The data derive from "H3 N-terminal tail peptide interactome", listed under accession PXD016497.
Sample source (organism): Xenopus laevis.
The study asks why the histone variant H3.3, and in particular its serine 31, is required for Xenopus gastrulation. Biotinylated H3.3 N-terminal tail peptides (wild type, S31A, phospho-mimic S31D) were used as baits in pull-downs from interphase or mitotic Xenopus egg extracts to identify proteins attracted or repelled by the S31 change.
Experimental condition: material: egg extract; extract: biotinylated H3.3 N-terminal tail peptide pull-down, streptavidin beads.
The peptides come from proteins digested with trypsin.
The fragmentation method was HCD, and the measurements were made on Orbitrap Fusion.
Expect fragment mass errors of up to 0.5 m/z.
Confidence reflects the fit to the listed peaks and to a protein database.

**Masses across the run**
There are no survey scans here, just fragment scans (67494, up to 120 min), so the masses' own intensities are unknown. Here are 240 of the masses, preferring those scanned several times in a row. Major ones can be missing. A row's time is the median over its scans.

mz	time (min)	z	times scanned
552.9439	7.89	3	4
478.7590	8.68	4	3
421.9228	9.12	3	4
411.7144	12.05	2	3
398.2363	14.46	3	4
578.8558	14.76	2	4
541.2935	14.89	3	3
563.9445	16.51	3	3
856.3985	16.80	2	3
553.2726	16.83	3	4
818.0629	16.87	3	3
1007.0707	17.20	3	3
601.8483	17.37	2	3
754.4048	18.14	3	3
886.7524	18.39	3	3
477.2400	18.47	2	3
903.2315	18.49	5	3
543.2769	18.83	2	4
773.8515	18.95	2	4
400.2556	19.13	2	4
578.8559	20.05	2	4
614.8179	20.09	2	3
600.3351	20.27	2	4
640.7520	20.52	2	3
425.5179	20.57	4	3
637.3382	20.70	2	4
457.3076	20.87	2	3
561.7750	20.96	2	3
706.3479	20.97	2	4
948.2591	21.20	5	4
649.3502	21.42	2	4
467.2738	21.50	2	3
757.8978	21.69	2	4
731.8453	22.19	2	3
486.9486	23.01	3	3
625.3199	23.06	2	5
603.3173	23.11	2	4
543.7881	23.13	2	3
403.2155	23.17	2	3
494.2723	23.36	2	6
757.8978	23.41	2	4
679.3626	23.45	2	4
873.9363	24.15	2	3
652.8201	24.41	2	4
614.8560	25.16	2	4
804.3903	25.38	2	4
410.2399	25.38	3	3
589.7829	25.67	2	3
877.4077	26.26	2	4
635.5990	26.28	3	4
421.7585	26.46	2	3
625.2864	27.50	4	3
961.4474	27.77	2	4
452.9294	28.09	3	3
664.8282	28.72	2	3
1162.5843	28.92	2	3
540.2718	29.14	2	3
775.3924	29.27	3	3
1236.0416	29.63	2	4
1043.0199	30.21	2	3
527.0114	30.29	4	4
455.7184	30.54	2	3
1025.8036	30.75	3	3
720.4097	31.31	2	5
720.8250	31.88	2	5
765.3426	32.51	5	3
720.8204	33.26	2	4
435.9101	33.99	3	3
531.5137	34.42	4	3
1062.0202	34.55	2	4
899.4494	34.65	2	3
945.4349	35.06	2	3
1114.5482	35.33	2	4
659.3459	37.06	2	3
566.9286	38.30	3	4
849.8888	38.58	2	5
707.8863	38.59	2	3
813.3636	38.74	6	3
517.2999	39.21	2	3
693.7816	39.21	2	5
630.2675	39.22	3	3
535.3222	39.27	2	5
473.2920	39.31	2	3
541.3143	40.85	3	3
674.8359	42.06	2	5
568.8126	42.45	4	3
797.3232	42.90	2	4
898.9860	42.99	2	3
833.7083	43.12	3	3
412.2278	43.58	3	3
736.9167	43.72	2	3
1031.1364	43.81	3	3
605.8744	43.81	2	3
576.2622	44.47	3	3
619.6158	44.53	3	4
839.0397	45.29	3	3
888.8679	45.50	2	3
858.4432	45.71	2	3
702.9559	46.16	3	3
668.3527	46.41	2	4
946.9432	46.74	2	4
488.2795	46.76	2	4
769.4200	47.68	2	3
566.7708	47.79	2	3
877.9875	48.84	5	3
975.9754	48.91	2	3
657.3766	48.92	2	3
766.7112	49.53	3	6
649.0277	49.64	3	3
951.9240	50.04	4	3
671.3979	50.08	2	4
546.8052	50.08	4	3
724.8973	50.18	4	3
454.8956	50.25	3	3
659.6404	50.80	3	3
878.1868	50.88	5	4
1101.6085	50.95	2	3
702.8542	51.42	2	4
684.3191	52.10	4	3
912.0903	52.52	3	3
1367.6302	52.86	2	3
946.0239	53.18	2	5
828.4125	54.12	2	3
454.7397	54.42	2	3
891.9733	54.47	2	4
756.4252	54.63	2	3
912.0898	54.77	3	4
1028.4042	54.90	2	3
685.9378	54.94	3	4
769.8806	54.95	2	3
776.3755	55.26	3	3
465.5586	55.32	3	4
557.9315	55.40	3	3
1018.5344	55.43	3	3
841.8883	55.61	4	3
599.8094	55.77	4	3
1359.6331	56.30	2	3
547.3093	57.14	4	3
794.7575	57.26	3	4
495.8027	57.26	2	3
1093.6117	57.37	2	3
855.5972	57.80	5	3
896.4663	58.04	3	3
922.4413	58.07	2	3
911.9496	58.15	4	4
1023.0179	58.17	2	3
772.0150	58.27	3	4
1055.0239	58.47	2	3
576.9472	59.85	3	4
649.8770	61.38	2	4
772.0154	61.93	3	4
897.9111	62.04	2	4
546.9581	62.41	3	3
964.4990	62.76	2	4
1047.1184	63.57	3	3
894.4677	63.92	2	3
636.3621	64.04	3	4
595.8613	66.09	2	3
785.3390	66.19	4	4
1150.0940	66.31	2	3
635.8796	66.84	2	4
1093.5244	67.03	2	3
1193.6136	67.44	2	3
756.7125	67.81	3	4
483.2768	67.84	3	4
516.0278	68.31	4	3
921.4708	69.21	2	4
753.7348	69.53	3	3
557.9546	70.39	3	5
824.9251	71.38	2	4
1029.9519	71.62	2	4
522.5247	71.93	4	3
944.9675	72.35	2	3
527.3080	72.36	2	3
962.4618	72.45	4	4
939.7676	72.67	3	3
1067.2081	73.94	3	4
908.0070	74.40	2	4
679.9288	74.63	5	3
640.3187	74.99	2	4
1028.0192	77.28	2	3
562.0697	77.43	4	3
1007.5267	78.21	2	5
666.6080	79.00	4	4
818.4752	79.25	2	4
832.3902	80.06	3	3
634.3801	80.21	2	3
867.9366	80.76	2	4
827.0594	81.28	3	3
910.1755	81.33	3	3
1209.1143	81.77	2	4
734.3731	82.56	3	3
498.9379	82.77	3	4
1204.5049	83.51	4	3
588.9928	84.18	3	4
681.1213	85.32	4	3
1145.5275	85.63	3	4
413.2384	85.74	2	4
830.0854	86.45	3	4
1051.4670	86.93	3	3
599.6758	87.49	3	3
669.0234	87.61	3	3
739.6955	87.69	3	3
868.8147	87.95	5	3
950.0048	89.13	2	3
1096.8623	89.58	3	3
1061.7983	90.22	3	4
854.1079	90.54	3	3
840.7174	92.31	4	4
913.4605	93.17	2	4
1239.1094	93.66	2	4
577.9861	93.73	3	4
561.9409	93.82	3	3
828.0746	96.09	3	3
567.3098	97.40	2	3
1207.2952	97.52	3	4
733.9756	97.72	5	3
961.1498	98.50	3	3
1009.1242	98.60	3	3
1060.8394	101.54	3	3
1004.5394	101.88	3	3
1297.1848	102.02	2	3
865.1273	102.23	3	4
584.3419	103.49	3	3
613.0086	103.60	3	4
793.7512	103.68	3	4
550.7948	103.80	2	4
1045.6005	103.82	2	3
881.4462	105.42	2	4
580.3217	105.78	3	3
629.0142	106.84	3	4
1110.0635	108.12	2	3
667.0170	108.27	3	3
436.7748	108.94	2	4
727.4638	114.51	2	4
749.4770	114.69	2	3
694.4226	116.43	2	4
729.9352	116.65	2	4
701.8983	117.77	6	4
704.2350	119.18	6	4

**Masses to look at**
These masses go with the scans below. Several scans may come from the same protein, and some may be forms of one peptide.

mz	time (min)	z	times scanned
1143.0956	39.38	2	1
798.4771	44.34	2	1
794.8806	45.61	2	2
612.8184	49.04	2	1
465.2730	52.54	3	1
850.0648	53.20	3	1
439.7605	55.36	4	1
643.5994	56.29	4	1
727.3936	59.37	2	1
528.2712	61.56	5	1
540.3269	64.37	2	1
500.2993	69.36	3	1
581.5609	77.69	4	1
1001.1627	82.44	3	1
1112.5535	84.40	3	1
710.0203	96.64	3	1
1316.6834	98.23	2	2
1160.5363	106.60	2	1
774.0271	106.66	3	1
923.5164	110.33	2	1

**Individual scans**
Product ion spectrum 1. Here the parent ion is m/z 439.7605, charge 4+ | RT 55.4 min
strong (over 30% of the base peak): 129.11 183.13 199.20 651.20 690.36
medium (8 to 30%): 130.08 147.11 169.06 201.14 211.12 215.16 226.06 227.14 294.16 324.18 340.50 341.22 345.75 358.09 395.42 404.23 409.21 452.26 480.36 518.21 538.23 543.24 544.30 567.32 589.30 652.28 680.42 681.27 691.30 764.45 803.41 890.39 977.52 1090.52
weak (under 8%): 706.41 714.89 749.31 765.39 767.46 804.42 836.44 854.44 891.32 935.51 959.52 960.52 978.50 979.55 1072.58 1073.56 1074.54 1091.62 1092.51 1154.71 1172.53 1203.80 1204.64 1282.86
Sequences that fit:
  VDLKPLLSSLTANKEK 99%
Source protein: Eukaryotic translation initiation factor 4E nuclear import factor 1 S homeolog isoform X1 (eif4enif1.S, A0A8J1LRY4)
What each peak is: 129.11 = y1-H2O | 147.11 = y1 | 215.16 = b2 | 345.75 = y6 2+ | 404.23 = y3 | 480.36 = y9-H2O 2+ | 518.21 = y4 | 589.30 = y5 | 651.20 = y12 2+ | 690.36 = y6 | 691.30 = y6 iso1 | 714.89 = y13 2+ | 803.41 = y7 | 804.42 = y7 iso1 | 890.39 = y8 | 891.32 = y8 iso1 | 935.51 = b9-H2O | 959.52 = y9-H2O | 960.52 = y9-NH3 | 977.52 = y9 | 978.50 = y9 iso1 | 1072.58 = y10-H2O | 1090.52 = y10 | 1091.62 = y10 iso1 | 1203.80 = y11

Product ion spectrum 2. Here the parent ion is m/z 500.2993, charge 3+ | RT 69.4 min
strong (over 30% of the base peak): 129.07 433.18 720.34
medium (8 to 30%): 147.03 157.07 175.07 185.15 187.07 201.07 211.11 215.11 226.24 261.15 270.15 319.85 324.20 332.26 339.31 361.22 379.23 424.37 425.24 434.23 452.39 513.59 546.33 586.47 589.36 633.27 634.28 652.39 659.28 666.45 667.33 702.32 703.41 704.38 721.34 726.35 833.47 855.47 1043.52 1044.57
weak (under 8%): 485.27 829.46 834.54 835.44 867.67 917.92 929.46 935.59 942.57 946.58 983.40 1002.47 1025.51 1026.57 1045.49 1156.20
Compared with scan 1, the neutral mass is about 257.14 Da lighter. Shared peaks include scan 1's b2 and y1. Shifted by that mass: that scan's y4 to 261.15 (y2 here), y5 to 332.26 (y3 here), y6 to 433.18 (y4 here), y7 to 546.33 (y5 here), y8 to 633.27 (y6 here).
Sequences that fit:
  VDLKPLLSSLTANK 99%
Source protein: Eukaryotic translation initiation factor 4E nuclear import factor 1 S homeolog isoform X1 (eif4enif1.S, A0A8J1LRY4)
What each peak is: 129.07 = y1-H2O | 147.03 = y1 | 187.07 = a2 | 215.11 = b2 | 261.15 = y2 | 332.26 = y3 | 433.18 = y4 | 434.23 = y4 iso1 | 546.33 = y5 | 586.47 = y11 2+ | 633.27 = y6 | 634.28 = y6 iso1 | 666.45 = b6 | 667.33 = b6 iso1 | 720.34 = y7 | 721.34 = y7 iso1 | 833.47 = y8 | 834.54 = y8 iso1 | 929.46 = y9-NH3 | 935.59 = b9-H2O | 946.58 = y9 | 1025.51 = y10-H2O | 1043.52 = y10 | 1044.57 = y10 iso1

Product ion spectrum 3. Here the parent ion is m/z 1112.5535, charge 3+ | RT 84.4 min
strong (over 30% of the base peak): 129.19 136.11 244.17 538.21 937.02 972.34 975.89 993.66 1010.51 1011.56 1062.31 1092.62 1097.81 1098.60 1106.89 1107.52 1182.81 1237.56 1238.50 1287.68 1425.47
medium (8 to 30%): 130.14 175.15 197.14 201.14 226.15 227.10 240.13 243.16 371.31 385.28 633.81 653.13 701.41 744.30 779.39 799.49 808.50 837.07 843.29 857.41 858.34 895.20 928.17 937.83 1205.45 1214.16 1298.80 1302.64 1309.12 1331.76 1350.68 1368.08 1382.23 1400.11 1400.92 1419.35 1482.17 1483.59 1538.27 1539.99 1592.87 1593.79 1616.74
Sequences that fit:
  TRLEELDDLEEGSQKELLNLTQQDYISR 99%
Source protein: VPS35 endosomal protein-sorting factor-like (XELAEV_18047536mg, A0A974BUY3)
What each peak is: 136.11 = imm. Y | 175.15 = y1 | 240.13 = b2-H2O | 371.31 = b3 | 538.21 = y4 | 653.13 = y5 | 744.30 = b13 2+ | 799.49 = b14-H2O 2+ | 808.50 = b14 2+ | 857.41 = b7 | 895.20 = b23 3+ | 937.02 = b16 2+ | 972.34 = b8 | 993.66 = b17 2+ | 1010.51 = y8 | 1011.56 = y8 iso1 | 1107.52 = b19 2+ | 1182.81 = y20 2+ | 1214.16 = b21 2+ | 1237.56 = y10 | 1238.50 = y10 iso1 | 1350.68 = y11 | 1400.11 = b24 2+ | 1483.59 = y25 2+ | 1539.99 = y26 2+ | 1592.87 = y13 | 1593.79 = y13 iso1

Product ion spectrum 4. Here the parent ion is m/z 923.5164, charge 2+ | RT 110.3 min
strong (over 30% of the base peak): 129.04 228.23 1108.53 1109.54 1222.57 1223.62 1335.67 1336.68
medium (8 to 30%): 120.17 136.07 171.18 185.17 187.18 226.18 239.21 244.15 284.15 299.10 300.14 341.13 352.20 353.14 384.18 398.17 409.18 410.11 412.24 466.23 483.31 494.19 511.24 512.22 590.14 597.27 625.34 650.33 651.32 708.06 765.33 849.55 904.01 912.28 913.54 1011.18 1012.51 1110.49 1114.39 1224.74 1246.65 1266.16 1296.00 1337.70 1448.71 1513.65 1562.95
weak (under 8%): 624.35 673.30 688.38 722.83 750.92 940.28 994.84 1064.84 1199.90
Sequences that fit:
  VALNILNPVFDQLSFR 99%
Source protein: Vitellogenin-B2 (vtgb1.S, A0A8J0V274)
What each peak is: 120.17 = imm. F | 171.18 = b2 | 284.15 = b3 | 398.17 = b4 | 409.18 = y3 | 483.31 = a5 | 494.19 = b5-NH3 | 511.24 = b5 | 512.22 = b5 iso1 | 624.35 = b6 | 650.33 = y5 | 651.32 = y5 iso1 | 765.33 = y6 | 912.28 = y7 | 1108.53 = y9 | 1109.54 = y9 iso1 | 1222.57 = y10 | 1223.62 = y10 iso1 | 1335.67 = y11 | 1336.68 = y11 iso1 | 1448.71 = y12

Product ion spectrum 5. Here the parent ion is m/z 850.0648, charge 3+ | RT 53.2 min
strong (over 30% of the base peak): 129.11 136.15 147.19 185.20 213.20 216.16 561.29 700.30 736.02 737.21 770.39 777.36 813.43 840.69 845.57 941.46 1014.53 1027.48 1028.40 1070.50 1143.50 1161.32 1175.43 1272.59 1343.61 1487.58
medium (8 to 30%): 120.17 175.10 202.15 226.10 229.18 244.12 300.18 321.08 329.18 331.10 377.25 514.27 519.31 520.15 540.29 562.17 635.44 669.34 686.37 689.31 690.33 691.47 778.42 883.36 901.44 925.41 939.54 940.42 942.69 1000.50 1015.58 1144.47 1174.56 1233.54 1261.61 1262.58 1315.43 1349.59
Sequences that fit:
  LNTAHGDMQSFLYEQIGEHETK 99%
Source protein: Vitellogenin-B2 (vtgb1.S, A0A8J0V274)
What each peak is: 120.17 = imm. F | 129.11 = y1-H2O | 136.15 = imm. Y | 147.19 = y1 | 329.18 = b3 | 377.25 = y3 | 514.27 = y4 | 519.31 = b5-H2O | 700.30 = y6 | 813.43 = y7 | 925.41 = b16 2+ | 941.46 = y8 | 1027.48 = a10 | 1070.50 = y9 | 1161.32 = y20 2+ | 1233.54 = y10

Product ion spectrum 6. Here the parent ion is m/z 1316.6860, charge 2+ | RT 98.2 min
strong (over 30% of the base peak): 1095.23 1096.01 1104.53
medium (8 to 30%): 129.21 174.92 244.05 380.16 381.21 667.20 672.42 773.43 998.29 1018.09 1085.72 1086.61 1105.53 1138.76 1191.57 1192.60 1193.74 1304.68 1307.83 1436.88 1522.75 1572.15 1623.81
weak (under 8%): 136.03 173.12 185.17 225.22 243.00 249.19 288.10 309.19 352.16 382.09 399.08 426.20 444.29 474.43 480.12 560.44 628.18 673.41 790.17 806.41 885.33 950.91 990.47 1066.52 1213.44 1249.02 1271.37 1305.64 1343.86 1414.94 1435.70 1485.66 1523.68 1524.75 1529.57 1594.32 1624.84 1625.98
Sequences that fit:
  GVSLSPGPGASVTSMLSPSFTPTSVIR 99%
Source protein: Eukaryotic translation initiation factor 4E nuclear import factor 1 S homeolog isoform X1 (eif4enif1.S, A0A8J1LRY4)
What each peak is: 129.21 = a2 | 174.92 = y1 | 244.05 = b3 | 288.10 = y2 | 426.20 = b5-H2O | 444.29 = b5 | 474.43 = y4 | 667.20 = a8 | 672.42 = y6 | 773.43 = y7 | 806.41 = b10-NH3 | 990.47 = y9-NH3 | 1018.09 = y20 2+ | 1095.23 = y22 2+ | 1104.53 = y10 | 1105.53 = y10 iso1 | 1138.76 = y23 2+ | 1191.57 = y11 | 1192.60 = y11 iso1 | 1304.68 = y12 | 1305.64 = y12 iso1 | 1307.83 = precursor-H2O 2+ | 1435.70 = y13 | 1436.88 = y13 iso1 | 1522.75 = y14 | 1523.68 = y14 iso1 | 1623.81 = y15 | 1624.84 = y15 iso1

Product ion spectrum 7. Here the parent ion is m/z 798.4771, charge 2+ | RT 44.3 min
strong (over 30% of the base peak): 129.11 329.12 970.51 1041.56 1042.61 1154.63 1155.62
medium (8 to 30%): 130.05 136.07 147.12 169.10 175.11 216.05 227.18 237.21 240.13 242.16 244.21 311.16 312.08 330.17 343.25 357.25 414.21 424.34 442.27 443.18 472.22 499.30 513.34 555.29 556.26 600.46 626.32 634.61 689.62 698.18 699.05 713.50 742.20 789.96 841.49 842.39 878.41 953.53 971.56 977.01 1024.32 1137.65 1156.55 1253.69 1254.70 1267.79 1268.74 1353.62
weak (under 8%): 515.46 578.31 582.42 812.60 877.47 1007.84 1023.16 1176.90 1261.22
Sequences that fit:
  LSQILAEQLTRPVK 99%
Source protein: Vitellogenin-B2 (vtgb1.S, A0A8J0V274)
What each peak is: 129.11 = y1-H2O | 147.12 = y1 | 311.16 = b3-H2O | 329.12 = b3 | 343.25 = y3 | 414.21 = a4 | 442.27 = b4 | 499.30 = y4 | 555.29 = b5 | 578.31 = y10 2+ | 582.42 = y5-H2O | 600.46 = y5 | 626.32 = b6 | 634.61 = y11 2+ | 713.50 = y6 | 742.20 = y13 2+ | 841.49 = y7 | 953.53 = y8-NH3 | 970.51 = y8 | 971.56 = y8 iso1 | 1041.56 = y9 | 1042.61 = y9 iso1 | 1137.65 = y10-NH3 | 1154.63 = y10 | 1155.62 = y10 iso1 | 1253.69 = b11 | 1254.70 = b11 iso1 | 1267.79 = y11 | 1268.74 = y11 iso1

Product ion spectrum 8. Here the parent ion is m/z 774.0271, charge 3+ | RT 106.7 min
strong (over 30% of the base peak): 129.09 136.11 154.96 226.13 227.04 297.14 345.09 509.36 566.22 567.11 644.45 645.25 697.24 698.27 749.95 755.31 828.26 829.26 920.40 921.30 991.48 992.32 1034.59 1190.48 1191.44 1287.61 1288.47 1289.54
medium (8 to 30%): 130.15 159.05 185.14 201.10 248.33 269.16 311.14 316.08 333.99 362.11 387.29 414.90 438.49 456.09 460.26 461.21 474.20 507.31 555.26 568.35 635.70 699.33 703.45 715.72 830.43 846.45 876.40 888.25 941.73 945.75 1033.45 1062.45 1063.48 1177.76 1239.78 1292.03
Sequences that fit:
  SAGEEVAEFLPGAAYMMGFNTK 99%
Source protein: Vitellogenin-B2 (vtgb1.S, A0A8J0V274)
What each peak is: 129.09 = y1-H2O | 136.11 = imm. Y | 159.05 = b2 | 248.33 = y2 | 345.09 = b4 | 362.11 = y3 | 387.29 = b8 2+ | 414.90 = y7 2+ | 456.09 = b5-H2O | 474.20 = b5 | 509.36 = y4 | 555.26 = b6-H2O | 566.22 = y5 | 567.11 = y5 iso1 | 644.45 = y12 2+ | 697.24 = y6 | 698.27 = y6 iso1 | 755.31 = b8-H2O | 828.26 = y7 | 920.40 = b9 | 991.48 = y8 | 992.32 = y8 iso1 | 1033.45 = b10 | 1062.45 = y9 | 1190.48 = y11 | 1287.61 = y12

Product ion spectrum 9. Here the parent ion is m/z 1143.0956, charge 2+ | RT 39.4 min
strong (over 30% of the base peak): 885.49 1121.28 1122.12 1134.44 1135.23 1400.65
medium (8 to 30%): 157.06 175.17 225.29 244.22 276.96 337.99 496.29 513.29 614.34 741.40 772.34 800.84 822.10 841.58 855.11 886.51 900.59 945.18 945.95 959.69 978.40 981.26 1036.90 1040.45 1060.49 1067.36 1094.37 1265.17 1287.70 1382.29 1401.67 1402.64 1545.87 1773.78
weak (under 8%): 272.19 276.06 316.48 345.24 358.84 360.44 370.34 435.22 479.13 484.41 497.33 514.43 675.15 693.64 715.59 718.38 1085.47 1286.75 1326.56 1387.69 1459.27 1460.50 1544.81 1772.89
Sequences that fit:
  VNRNQESAVLSSDVATTPLQR 99%
Source protein: Eukaryotic translation initiation factor 4E nuclear import factor 1 S homeolog isoform X1 (eif4enif1.S, A0A8J1LRY4)
What each peak is: 157.06 = y1-H2O | 175.17 = y1 | 370.34 = b3 | 484.41 = b4 | 496.29 = y4-NH3 | 497.33 = y4-NH3 iso1 | 513.29 = y4 | 514.43 = y4 iso1 | 614.34 = y5 | 715.59 = y6 | 741.40 = b6 | 885.49 = y8 | 886.51 = y8 iso1 | 1134.44 = precursor-H2O 2+ | 1287.70 = y12 | 1400.65 = b13 | 1401.67 = b13 iso1 | 1544.81 = y15 | 1772.89 = b17

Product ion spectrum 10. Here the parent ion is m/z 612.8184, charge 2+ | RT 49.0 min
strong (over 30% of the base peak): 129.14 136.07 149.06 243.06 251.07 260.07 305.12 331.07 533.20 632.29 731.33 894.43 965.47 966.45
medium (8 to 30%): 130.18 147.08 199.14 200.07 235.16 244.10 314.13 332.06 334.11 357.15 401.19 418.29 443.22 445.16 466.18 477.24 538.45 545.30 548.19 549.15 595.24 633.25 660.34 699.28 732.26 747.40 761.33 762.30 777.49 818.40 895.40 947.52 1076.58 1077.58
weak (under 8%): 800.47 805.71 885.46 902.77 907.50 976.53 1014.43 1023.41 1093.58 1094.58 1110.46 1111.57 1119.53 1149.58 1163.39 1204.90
Sequences that fit:
  MQAYVVDITGK 99%
Source protein: Vitellogenin-B2 (vtgb1.S, A0A8J0V274)
What each peak is: 129.14 = y1-H2O | 136.07 = imm. Y | 147.08 = y1 | 243.06 = b2-NH3 | 260.07 = b2 | 305.12 = y3 | 314.13 = b3-NH3 | 331.07 = b3 | 357.15 = y7-H2O 2+ | 401.19 = y4-NH3 | 418.29 = y4 | 466.18 = a4 | 477.24 = b4-NH3 | 533.20 = y5 | 632.29 = y6 | 633.25 = y6 iso1 | 731.33 = y7 | 732.26 = y7 iso1 | 894.43 = y8 | 895.40 = y8 iso1 | 947.52 = y9-H2O | 965.47 = y9 | 966.45 = y9 iso1 | 1076.58 = y10-NH3 | 1093.58 = y10

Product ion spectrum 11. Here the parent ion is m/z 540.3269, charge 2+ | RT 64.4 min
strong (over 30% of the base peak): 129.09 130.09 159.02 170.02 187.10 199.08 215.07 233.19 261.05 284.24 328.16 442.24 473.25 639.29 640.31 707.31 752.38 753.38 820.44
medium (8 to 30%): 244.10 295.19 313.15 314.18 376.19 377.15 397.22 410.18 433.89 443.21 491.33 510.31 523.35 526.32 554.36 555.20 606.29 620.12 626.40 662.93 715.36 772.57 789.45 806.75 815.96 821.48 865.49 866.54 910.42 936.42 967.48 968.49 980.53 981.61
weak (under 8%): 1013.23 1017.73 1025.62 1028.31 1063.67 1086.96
Sequences that fit:
  VDILEILHK 99%
Source protein: Eukaryotic translation initiation factor 4E nuclear import factor 1 S homeolog isoform X1 (eif4enif1.S, A0A8J1LRY4)
What each peak is: 129.09 = y1-H2O | 187.10 = a2 | 215.07 = b2 | 284.24 = y2 | 328.16 = b3 | 397.22 = y3 | 510.31 = y4 | 639.29 = y5 | 752.38 = y6 | 753.38 = y6 iso1 | 865.49 = y7 | 980.53 = y8

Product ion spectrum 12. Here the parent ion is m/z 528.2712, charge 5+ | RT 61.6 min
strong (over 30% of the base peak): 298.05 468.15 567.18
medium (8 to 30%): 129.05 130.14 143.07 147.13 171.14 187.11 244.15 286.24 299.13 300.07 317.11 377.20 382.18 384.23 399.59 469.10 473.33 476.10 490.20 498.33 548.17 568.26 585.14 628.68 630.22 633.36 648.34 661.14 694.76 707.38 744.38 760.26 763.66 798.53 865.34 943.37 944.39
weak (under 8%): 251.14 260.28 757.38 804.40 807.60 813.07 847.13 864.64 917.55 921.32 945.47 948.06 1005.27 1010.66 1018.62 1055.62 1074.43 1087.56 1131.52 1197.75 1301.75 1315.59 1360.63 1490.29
Sequences that fit:
  RGGLNYHFWQEVHQMPFHLLK 99%
Source protein: Vitellogenin-B2 (vtgb1.S, A0A8J0V274)
What each peak is: 129.05 = a1 or y1-H2O | 147.13 = y1 | 187.11 = y3 2+ | 260.28 = y2 | 384.23 = b4 | 399.59 = b7 2+ | 473.33 = b8 2+ | 498.33 = b5 | 585.14 = b14 3+ | 628.68 = b15 3+ | 630.22 = b10 2+ | 633.36 = a6 | 661.14 = b16 3+ or b6 | 694.76 = b11 2+ | 744.38 = b12 2+ | 798.53 = b7 | 813.07 = b13 2+ | 847.13 = y13 2+ | 917.55 = a8 | 1055.62 = b17-H2O 2+ | 1131.52 = b9

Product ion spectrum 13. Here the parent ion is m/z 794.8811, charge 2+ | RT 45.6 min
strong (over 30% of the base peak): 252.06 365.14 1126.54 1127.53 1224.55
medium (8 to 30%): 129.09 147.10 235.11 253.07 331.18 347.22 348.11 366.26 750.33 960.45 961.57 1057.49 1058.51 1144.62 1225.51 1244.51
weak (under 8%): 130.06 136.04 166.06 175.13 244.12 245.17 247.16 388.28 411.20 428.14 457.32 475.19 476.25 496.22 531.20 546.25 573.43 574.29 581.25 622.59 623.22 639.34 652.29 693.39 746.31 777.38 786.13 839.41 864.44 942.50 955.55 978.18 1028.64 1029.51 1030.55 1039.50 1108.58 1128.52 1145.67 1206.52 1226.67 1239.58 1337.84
Sequences that fit:
  NHIPS[Phospho]PIGFASGPSK 99%
Source protein: Eukaryotic translation initiation factor 4E nuclear import factor 1 S homeolog isoform X1 (eif4enif1.S, A0A8J1LRY4)
What each peak is: 129.09 = y1-H2O | 147.10 = y1 | 235.11 = b2-NH3 | 252.06 = b2 | 331.18 = y3 | 347.22 = b3-H2O or y7 2+ | 348.11 = b3-NH3 | 365.14 = b3 | 366.26 = b3 iso1 | 388.28 = y4 | 475.19 = y5 | 476.25 = y5 iso1 | 531.20 = b5-H3PO4 | 546.25 = y6 | 693.39 = y7 | 750.33 = y8 | 839.41 = b7 | 942.50 = y10-H2O | 960.45 = y10 | 961.57 = y10 iso1 | 1029.51 = y11-H3PO4 | 1126.54 = y12-H3PO4 | 1206.52 = y12-H2O | 1224.55 = y12 | 1225.51 = y12 iso1 | 1239.58 = y13-H3PO4

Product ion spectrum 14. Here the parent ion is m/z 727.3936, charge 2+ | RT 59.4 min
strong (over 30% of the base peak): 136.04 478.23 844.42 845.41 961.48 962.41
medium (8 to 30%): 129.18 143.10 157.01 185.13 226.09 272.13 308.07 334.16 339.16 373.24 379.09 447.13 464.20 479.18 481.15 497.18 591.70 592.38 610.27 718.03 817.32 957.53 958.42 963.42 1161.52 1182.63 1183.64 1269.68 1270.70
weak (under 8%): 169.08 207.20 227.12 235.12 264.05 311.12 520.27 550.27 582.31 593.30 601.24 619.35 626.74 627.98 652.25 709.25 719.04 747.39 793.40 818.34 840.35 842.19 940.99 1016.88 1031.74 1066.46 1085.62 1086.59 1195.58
Sequences that fit:
  SPSPQIPQVFPTR 99%
Source protein: Eukaryotic translation initiation factor 4E nuclear import factor 1 S homeolog isoform X1 (eif4enif1.S, A0A8J1LRY4)
What each peak is: 157.01 = a2 or y1-H2O | 185.13 = b2 | 272.13 = b3 | 373.24 = y3 | 497.18 = b5 | 520.27 = y4 | 582.31 = a6 | 601.24 = y5-H2O | 610.27 = b6 | 619.35 = y5 | 747.39 = y6 | 817.32 = b8-H2O | 844.42 = y7 | 845.41 = y7 iso1 | 957.53 = y8 | 1085.62 = y9 | 1086.59 = y9 iso1 | 1161.52 = b11-NH3 | 1182.63 = y10 | 1183.64 = y10 iso1 | 1269.68 = y11 | 1270.70 = y11 iso1

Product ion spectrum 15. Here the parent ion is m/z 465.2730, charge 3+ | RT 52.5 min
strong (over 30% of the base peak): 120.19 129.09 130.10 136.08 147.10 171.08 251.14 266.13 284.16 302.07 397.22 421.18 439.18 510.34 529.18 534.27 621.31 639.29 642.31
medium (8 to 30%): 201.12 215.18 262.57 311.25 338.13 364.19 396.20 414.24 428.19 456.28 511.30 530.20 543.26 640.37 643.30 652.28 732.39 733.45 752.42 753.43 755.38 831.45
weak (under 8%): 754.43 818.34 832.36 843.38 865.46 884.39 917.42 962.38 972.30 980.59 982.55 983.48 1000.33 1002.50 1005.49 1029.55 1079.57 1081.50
Against scan 11, the neutral mass is about 314.16 Da heavier. Shared peaks include that scan's y2, y3, y4, y5, y6, y7 and y8. Moved by the same mass: scan 11's b2 to 529.18 (b5 here), b3 to 642.31 (b6 here).
Sequences that fit:
  ADKVDILEILHK 99%
Source protein: Eukaryotic translation initiation factor 4E nuclear import factor 1 S homeolog isoform X1 (eif4enif1.S, A0A8J1LRY4)
What each peak is: 129.09 = y1-H2O | 147.10 = y1 | 266.13 = y2-H2O | 284.16 = y2 | 396.20 = b4-H2O | 397.22 = y3 | 414.24 = b4 | 510.34 = y4 | 511.30 = y4 iso1 | 529.18 = b5 | 530.20 = b5 iso1 | 639.29 = y5 | 640.37 = y5 iso1 | 642.31 = b6 | 643.30 = b6 iso1 | 752.42 = y6 | 753.43 = y6 iso1 | 755.38 = b7 | 865.46 = y7 | 884.39 = b8 | 980.59 = y8 | 1079.57 = y9

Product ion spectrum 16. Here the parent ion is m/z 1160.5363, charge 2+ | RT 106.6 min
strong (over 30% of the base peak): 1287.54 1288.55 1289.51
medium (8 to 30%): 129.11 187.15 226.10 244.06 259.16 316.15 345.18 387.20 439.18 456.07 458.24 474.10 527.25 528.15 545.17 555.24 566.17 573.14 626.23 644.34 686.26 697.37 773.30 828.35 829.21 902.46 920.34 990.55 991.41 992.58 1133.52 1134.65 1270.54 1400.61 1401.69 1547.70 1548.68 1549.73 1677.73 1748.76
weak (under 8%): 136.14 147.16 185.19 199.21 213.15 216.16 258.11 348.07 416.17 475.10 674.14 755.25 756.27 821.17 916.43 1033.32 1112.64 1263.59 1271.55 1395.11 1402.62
Same neutral mass as scan 8, in a different charge state and at about the same time. Recurring here: that scan's b5, b9, b10, y5, y6, y7, y8 and y12.
Sequences that fit:
  SAGEEVAEFLPGAAYMMGFNTK 99%
Source protein: Vitellogenin-B2 (vtgb1.S, A0A8J0V274)
What each peak is: 129.11 = y1-H2O | 136.14 = imm. Y | 147.16 = y1 | 216.16 = b3 | 345.18 = b4 or y3-NH3 | 456.07 = b5-H2O | 474.10 = b5 | 545.17 = a6 | 555.24 = b6-H2O | 566.17 = y5 | 573.14 = b6 | 626.23 = b7-H2O | 644.34 = b7 | 697.37 = y6 | 755.25 = b8-H2O | 756.27 = b8-NH3 | 773.30 = b8 | 828.35 = y7 | 902.46 = b9-H2O | 920.34 = b9 | 991.41 = y8 | 1033.32 = b10 | 1112.64 = b11-H2O | 1133.52 = y10 | 1134.65 = y10 iso1 | 1270.54 = y12-NH3 | 1271.55 = y12-NH3 iso1 | 1287.54 = y12 | 1288.55 = y12 iso1 | 1400.61 = y13 | 1401.69 = y13 iso1 | 1547.70 = y14 | 1548.68 = y14 iso1

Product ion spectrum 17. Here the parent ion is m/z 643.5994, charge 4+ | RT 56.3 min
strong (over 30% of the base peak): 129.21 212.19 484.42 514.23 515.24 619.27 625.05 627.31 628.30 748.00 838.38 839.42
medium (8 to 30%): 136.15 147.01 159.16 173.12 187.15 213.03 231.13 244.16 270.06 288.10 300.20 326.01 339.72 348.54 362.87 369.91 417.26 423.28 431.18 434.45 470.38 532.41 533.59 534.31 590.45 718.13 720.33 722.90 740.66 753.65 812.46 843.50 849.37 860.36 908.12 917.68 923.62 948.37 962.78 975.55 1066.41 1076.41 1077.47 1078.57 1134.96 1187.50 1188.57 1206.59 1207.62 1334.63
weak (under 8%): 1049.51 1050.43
Sequences that fit:
  LRESTHSGVVLSVEEVEAGFKGLK 99%
Source protein: Eukaryotic translation initiation factor 4E nuclear import factor 1 S homeolog isoform X1 (eif4enif1.S, A0A8J1LRY4)
What each peak is: 129.21 = y1-H2O | 147.01 = y1 | 159.16 = y3 2+ | 270.06 = b2 | 300.20 = y3-NH3 | 362.87 = b6 2+ | 484.42 = b9 2+ | 590.45 = b11 2+ | 625.05 = b12-H2O 2+ | 720.33 = y7 | 748.00 = b14 2+ | 753.65 = y14 2+ | 812.46 = b15 2+ | 843.50 = y16-H2O 2+ | 849.37 = y8 | 948.37 = y9 | 1049.51 = b10-NH3 | 1066.41 = b10 | 1077.47 = y10 | 1078.57 = y10 iso1 | 1188.57 = y11-H2O | 1206.59 = y11 | 1207.62 = y11 iso1

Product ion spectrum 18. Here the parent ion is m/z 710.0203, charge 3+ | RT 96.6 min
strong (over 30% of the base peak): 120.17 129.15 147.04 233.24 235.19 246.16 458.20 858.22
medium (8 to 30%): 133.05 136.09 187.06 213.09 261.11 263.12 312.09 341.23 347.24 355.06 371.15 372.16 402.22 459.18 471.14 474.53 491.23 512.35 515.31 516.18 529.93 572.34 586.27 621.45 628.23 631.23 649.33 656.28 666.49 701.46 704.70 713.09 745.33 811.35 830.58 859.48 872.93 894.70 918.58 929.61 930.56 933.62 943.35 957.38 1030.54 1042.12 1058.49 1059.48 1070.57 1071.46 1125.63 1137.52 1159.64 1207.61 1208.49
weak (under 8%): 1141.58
Sequences that fit:
  DFFNLFHHIVLGDDPDVK 99%
Source protein: Pseudouridine-5'-phosphatase (pudp.L, A0A8J0Q4U6)
What each peak is: 120.17 = imm. F | 129.15 = y1-H2O | 147.04 = y1 | 235.19 = a2 | 246.16 = y2 | 263.12 = b2 | 458.20 = y4 | 459.18 = y4 iso1 | 529.93 = b8 2+ or y14-H2O 3+ | 586.27 = b9 2+ | 745.33 = y7 | 858.22 = y8 | 933.62 = y16 2+ | 957.38 = y9 | 1058.49 = b8 | 1070.57 = y10 | 1207.61 = y11 | 1208.49 = y11 iso1

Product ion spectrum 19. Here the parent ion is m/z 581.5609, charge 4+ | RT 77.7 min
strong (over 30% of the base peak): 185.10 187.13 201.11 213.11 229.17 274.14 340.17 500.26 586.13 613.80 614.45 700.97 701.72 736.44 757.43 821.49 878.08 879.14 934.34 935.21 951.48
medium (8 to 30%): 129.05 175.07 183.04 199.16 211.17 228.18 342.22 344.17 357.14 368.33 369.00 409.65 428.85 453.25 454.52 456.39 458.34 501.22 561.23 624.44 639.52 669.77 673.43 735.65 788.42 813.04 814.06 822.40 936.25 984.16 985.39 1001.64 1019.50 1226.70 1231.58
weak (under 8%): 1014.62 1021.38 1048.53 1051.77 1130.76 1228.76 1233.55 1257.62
Sequences that fit:
  VQEVLLQLFMDRDVHPEVR 99%
Source protein: Vitellogenin-B2 (vtgb1.S, A0A8J0V274)
What each peak is: 175.07 = y1 | 211.17 = b2-NH3 | 228.18 = b2 | 274.14 = y2 | 340.17 = b3-NH3 | 357.14 = b3 | 369.00 = y6 2+ or y9-H2O 3+ | 456.39 = b4 | 500.26 = y4 | 501.22 = y4 iso1 | 700.97 = y11 2+ | 736.44 = y6 | 757.43 = y12 2+ | 821.49 = y13 2+ | 878.08 = y14 2+ | 934.34 = y15 2+ | 984.16 = y16 2+ | 1048.53 = y17 2+

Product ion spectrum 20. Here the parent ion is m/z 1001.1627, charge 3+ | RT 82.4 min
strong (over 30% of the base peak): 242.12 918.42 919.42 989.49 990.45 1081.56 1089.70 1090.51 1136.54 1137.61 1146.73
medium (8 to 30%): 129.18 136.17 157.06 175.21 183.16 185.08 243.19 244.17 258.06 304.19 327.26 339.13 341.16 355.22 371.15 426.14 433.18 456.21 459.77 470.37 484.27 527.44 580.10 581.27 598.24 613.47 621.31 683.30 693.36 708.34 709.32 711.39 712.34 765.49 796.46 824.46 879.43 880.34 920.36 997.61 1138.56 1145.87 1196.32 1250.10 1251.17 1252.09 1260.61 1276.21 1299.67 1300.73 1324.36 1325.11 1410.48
Sequences that fit:
  LAGLEQVIPSHGQNSGNYFAPIQFEER 99%
Source protein: a variant or close relative of Eukaryotic translation initiation factor 4E nuclear import factor 1 S homeolog isoform X1 (eif4enif1.S, A0A8J1LRY4)
What each peak is: 136.17 = imm. Y | 157.06 = y1-H2O or a2 | 175.21 = y1 | 185.08 = b2 | 242.12 = b3 | 304.19 = y2 | 327.26 = a4 | 355.22 = b4 | 433.18 = y3 | 459.77 = y7 2+ | 484.27 = b5 | 693.36 = b7-H2O | 708.34 = y5 | 711.39 = b7 | 796.46 = a8 | 824.46 = b8 | 918.42 = y7 | 919.42 = y7 iso1 | 989.49 = y8 | 990.45 = y8 iso1 | 997.61 = y17 2+ | 1089.70 = y19 2+ | 1136.54 = y9 | 1137.61 = y9 iso1 | 1276.21 = b24-H2O 2+ | 1299.67 = y10 | 1300.73 = y10 iso1 | 1324.36 = y23 2+

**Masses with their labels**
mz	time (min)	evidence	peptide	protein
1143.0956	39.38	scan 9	VNRNQESAVLSSDVATTPLQR	eif4enif1.S
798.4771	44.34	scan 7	LSQILAEQLTRPVK	vtgb1.S
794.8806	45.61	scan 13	NHIPS[Phospho]PIGFASGPSK	eif4enif1.S
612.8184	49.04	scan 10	MQAYVVDITGK	vtgb1.S
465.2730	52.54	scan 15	ADKVDILEILHK	eif4enif1.S
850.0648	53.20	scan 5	LNTAHGDMQSFLYEQIGEHETK	vtgb1.S
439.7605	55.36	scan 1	VDLKPLLSSLTANKEK	eif4enif1.S
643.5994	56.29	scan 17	LRESTHSGVVLSVEEVEAGFKGLK	eif4enif1.S
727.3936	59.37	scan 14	SPSPQIPQVFPTR	eif4enif1.S
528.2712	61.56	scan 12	RGGLNYHFWQEVHQMPFHLLK	vtgb1.S
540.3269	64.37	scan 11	VDILEILHK	eif4enif1.S
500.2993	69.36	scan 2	VDLKPLLSSLTANK	eif4enif1.S
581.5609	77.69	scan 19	VQEVLLQLFMDRDVHPEVR	vtgb1.S
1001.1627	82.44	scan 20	LAGLEQVIPSHGQNSGNYFAPIQFEER	a variant or close relative of eif4enif1.S
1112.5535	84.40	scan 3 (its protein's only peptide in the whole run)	TRLEELDDLEEGSQKELLNLTQQDYISR	VPS35 endosomal protein-sorting factor-like (A0A974BUY3) (rests on one peptide)
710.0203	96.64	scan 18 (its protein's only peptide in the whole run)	DFFNLFHHIVLGDDPDVK	pudp.L (rests on one peptide)
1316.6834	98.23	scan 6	GVSLSPGPGASVTSMLSPSFTPTSVIR	eif4enif1.S
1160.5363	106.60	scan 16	SAGEEVAEFLPGAAYMMGFNTK	vtgb1.S
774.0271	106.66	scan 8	SAGEEVAEFLPGAAYMMGFNTK	vtgb1.S
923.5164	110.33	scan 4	VALNILNPVFDQLSFR	vtgb1.S

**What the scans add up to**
- Scans 1, 2, 6, 9, 11, 13, 14, 15, 17 and 20: 10 peptides of Eukaryotic translation initiation factor 4E nuclear import factor 1 S homeolog isoform X1 (eif4enif1.S, A0A8J1LRY4) or of its close relatives.
- Scans 4, 5, 7, 8, 10, 12, 16 and 19: 7 peptides of Vitellogenin-B2 (vtgb1.S, A0A8J0V274). These scans cover residues 95-108, 282-302, 533-551, 613-628, 1010-1031, 1361-1371 and 1433-1454 of its 1800 residues.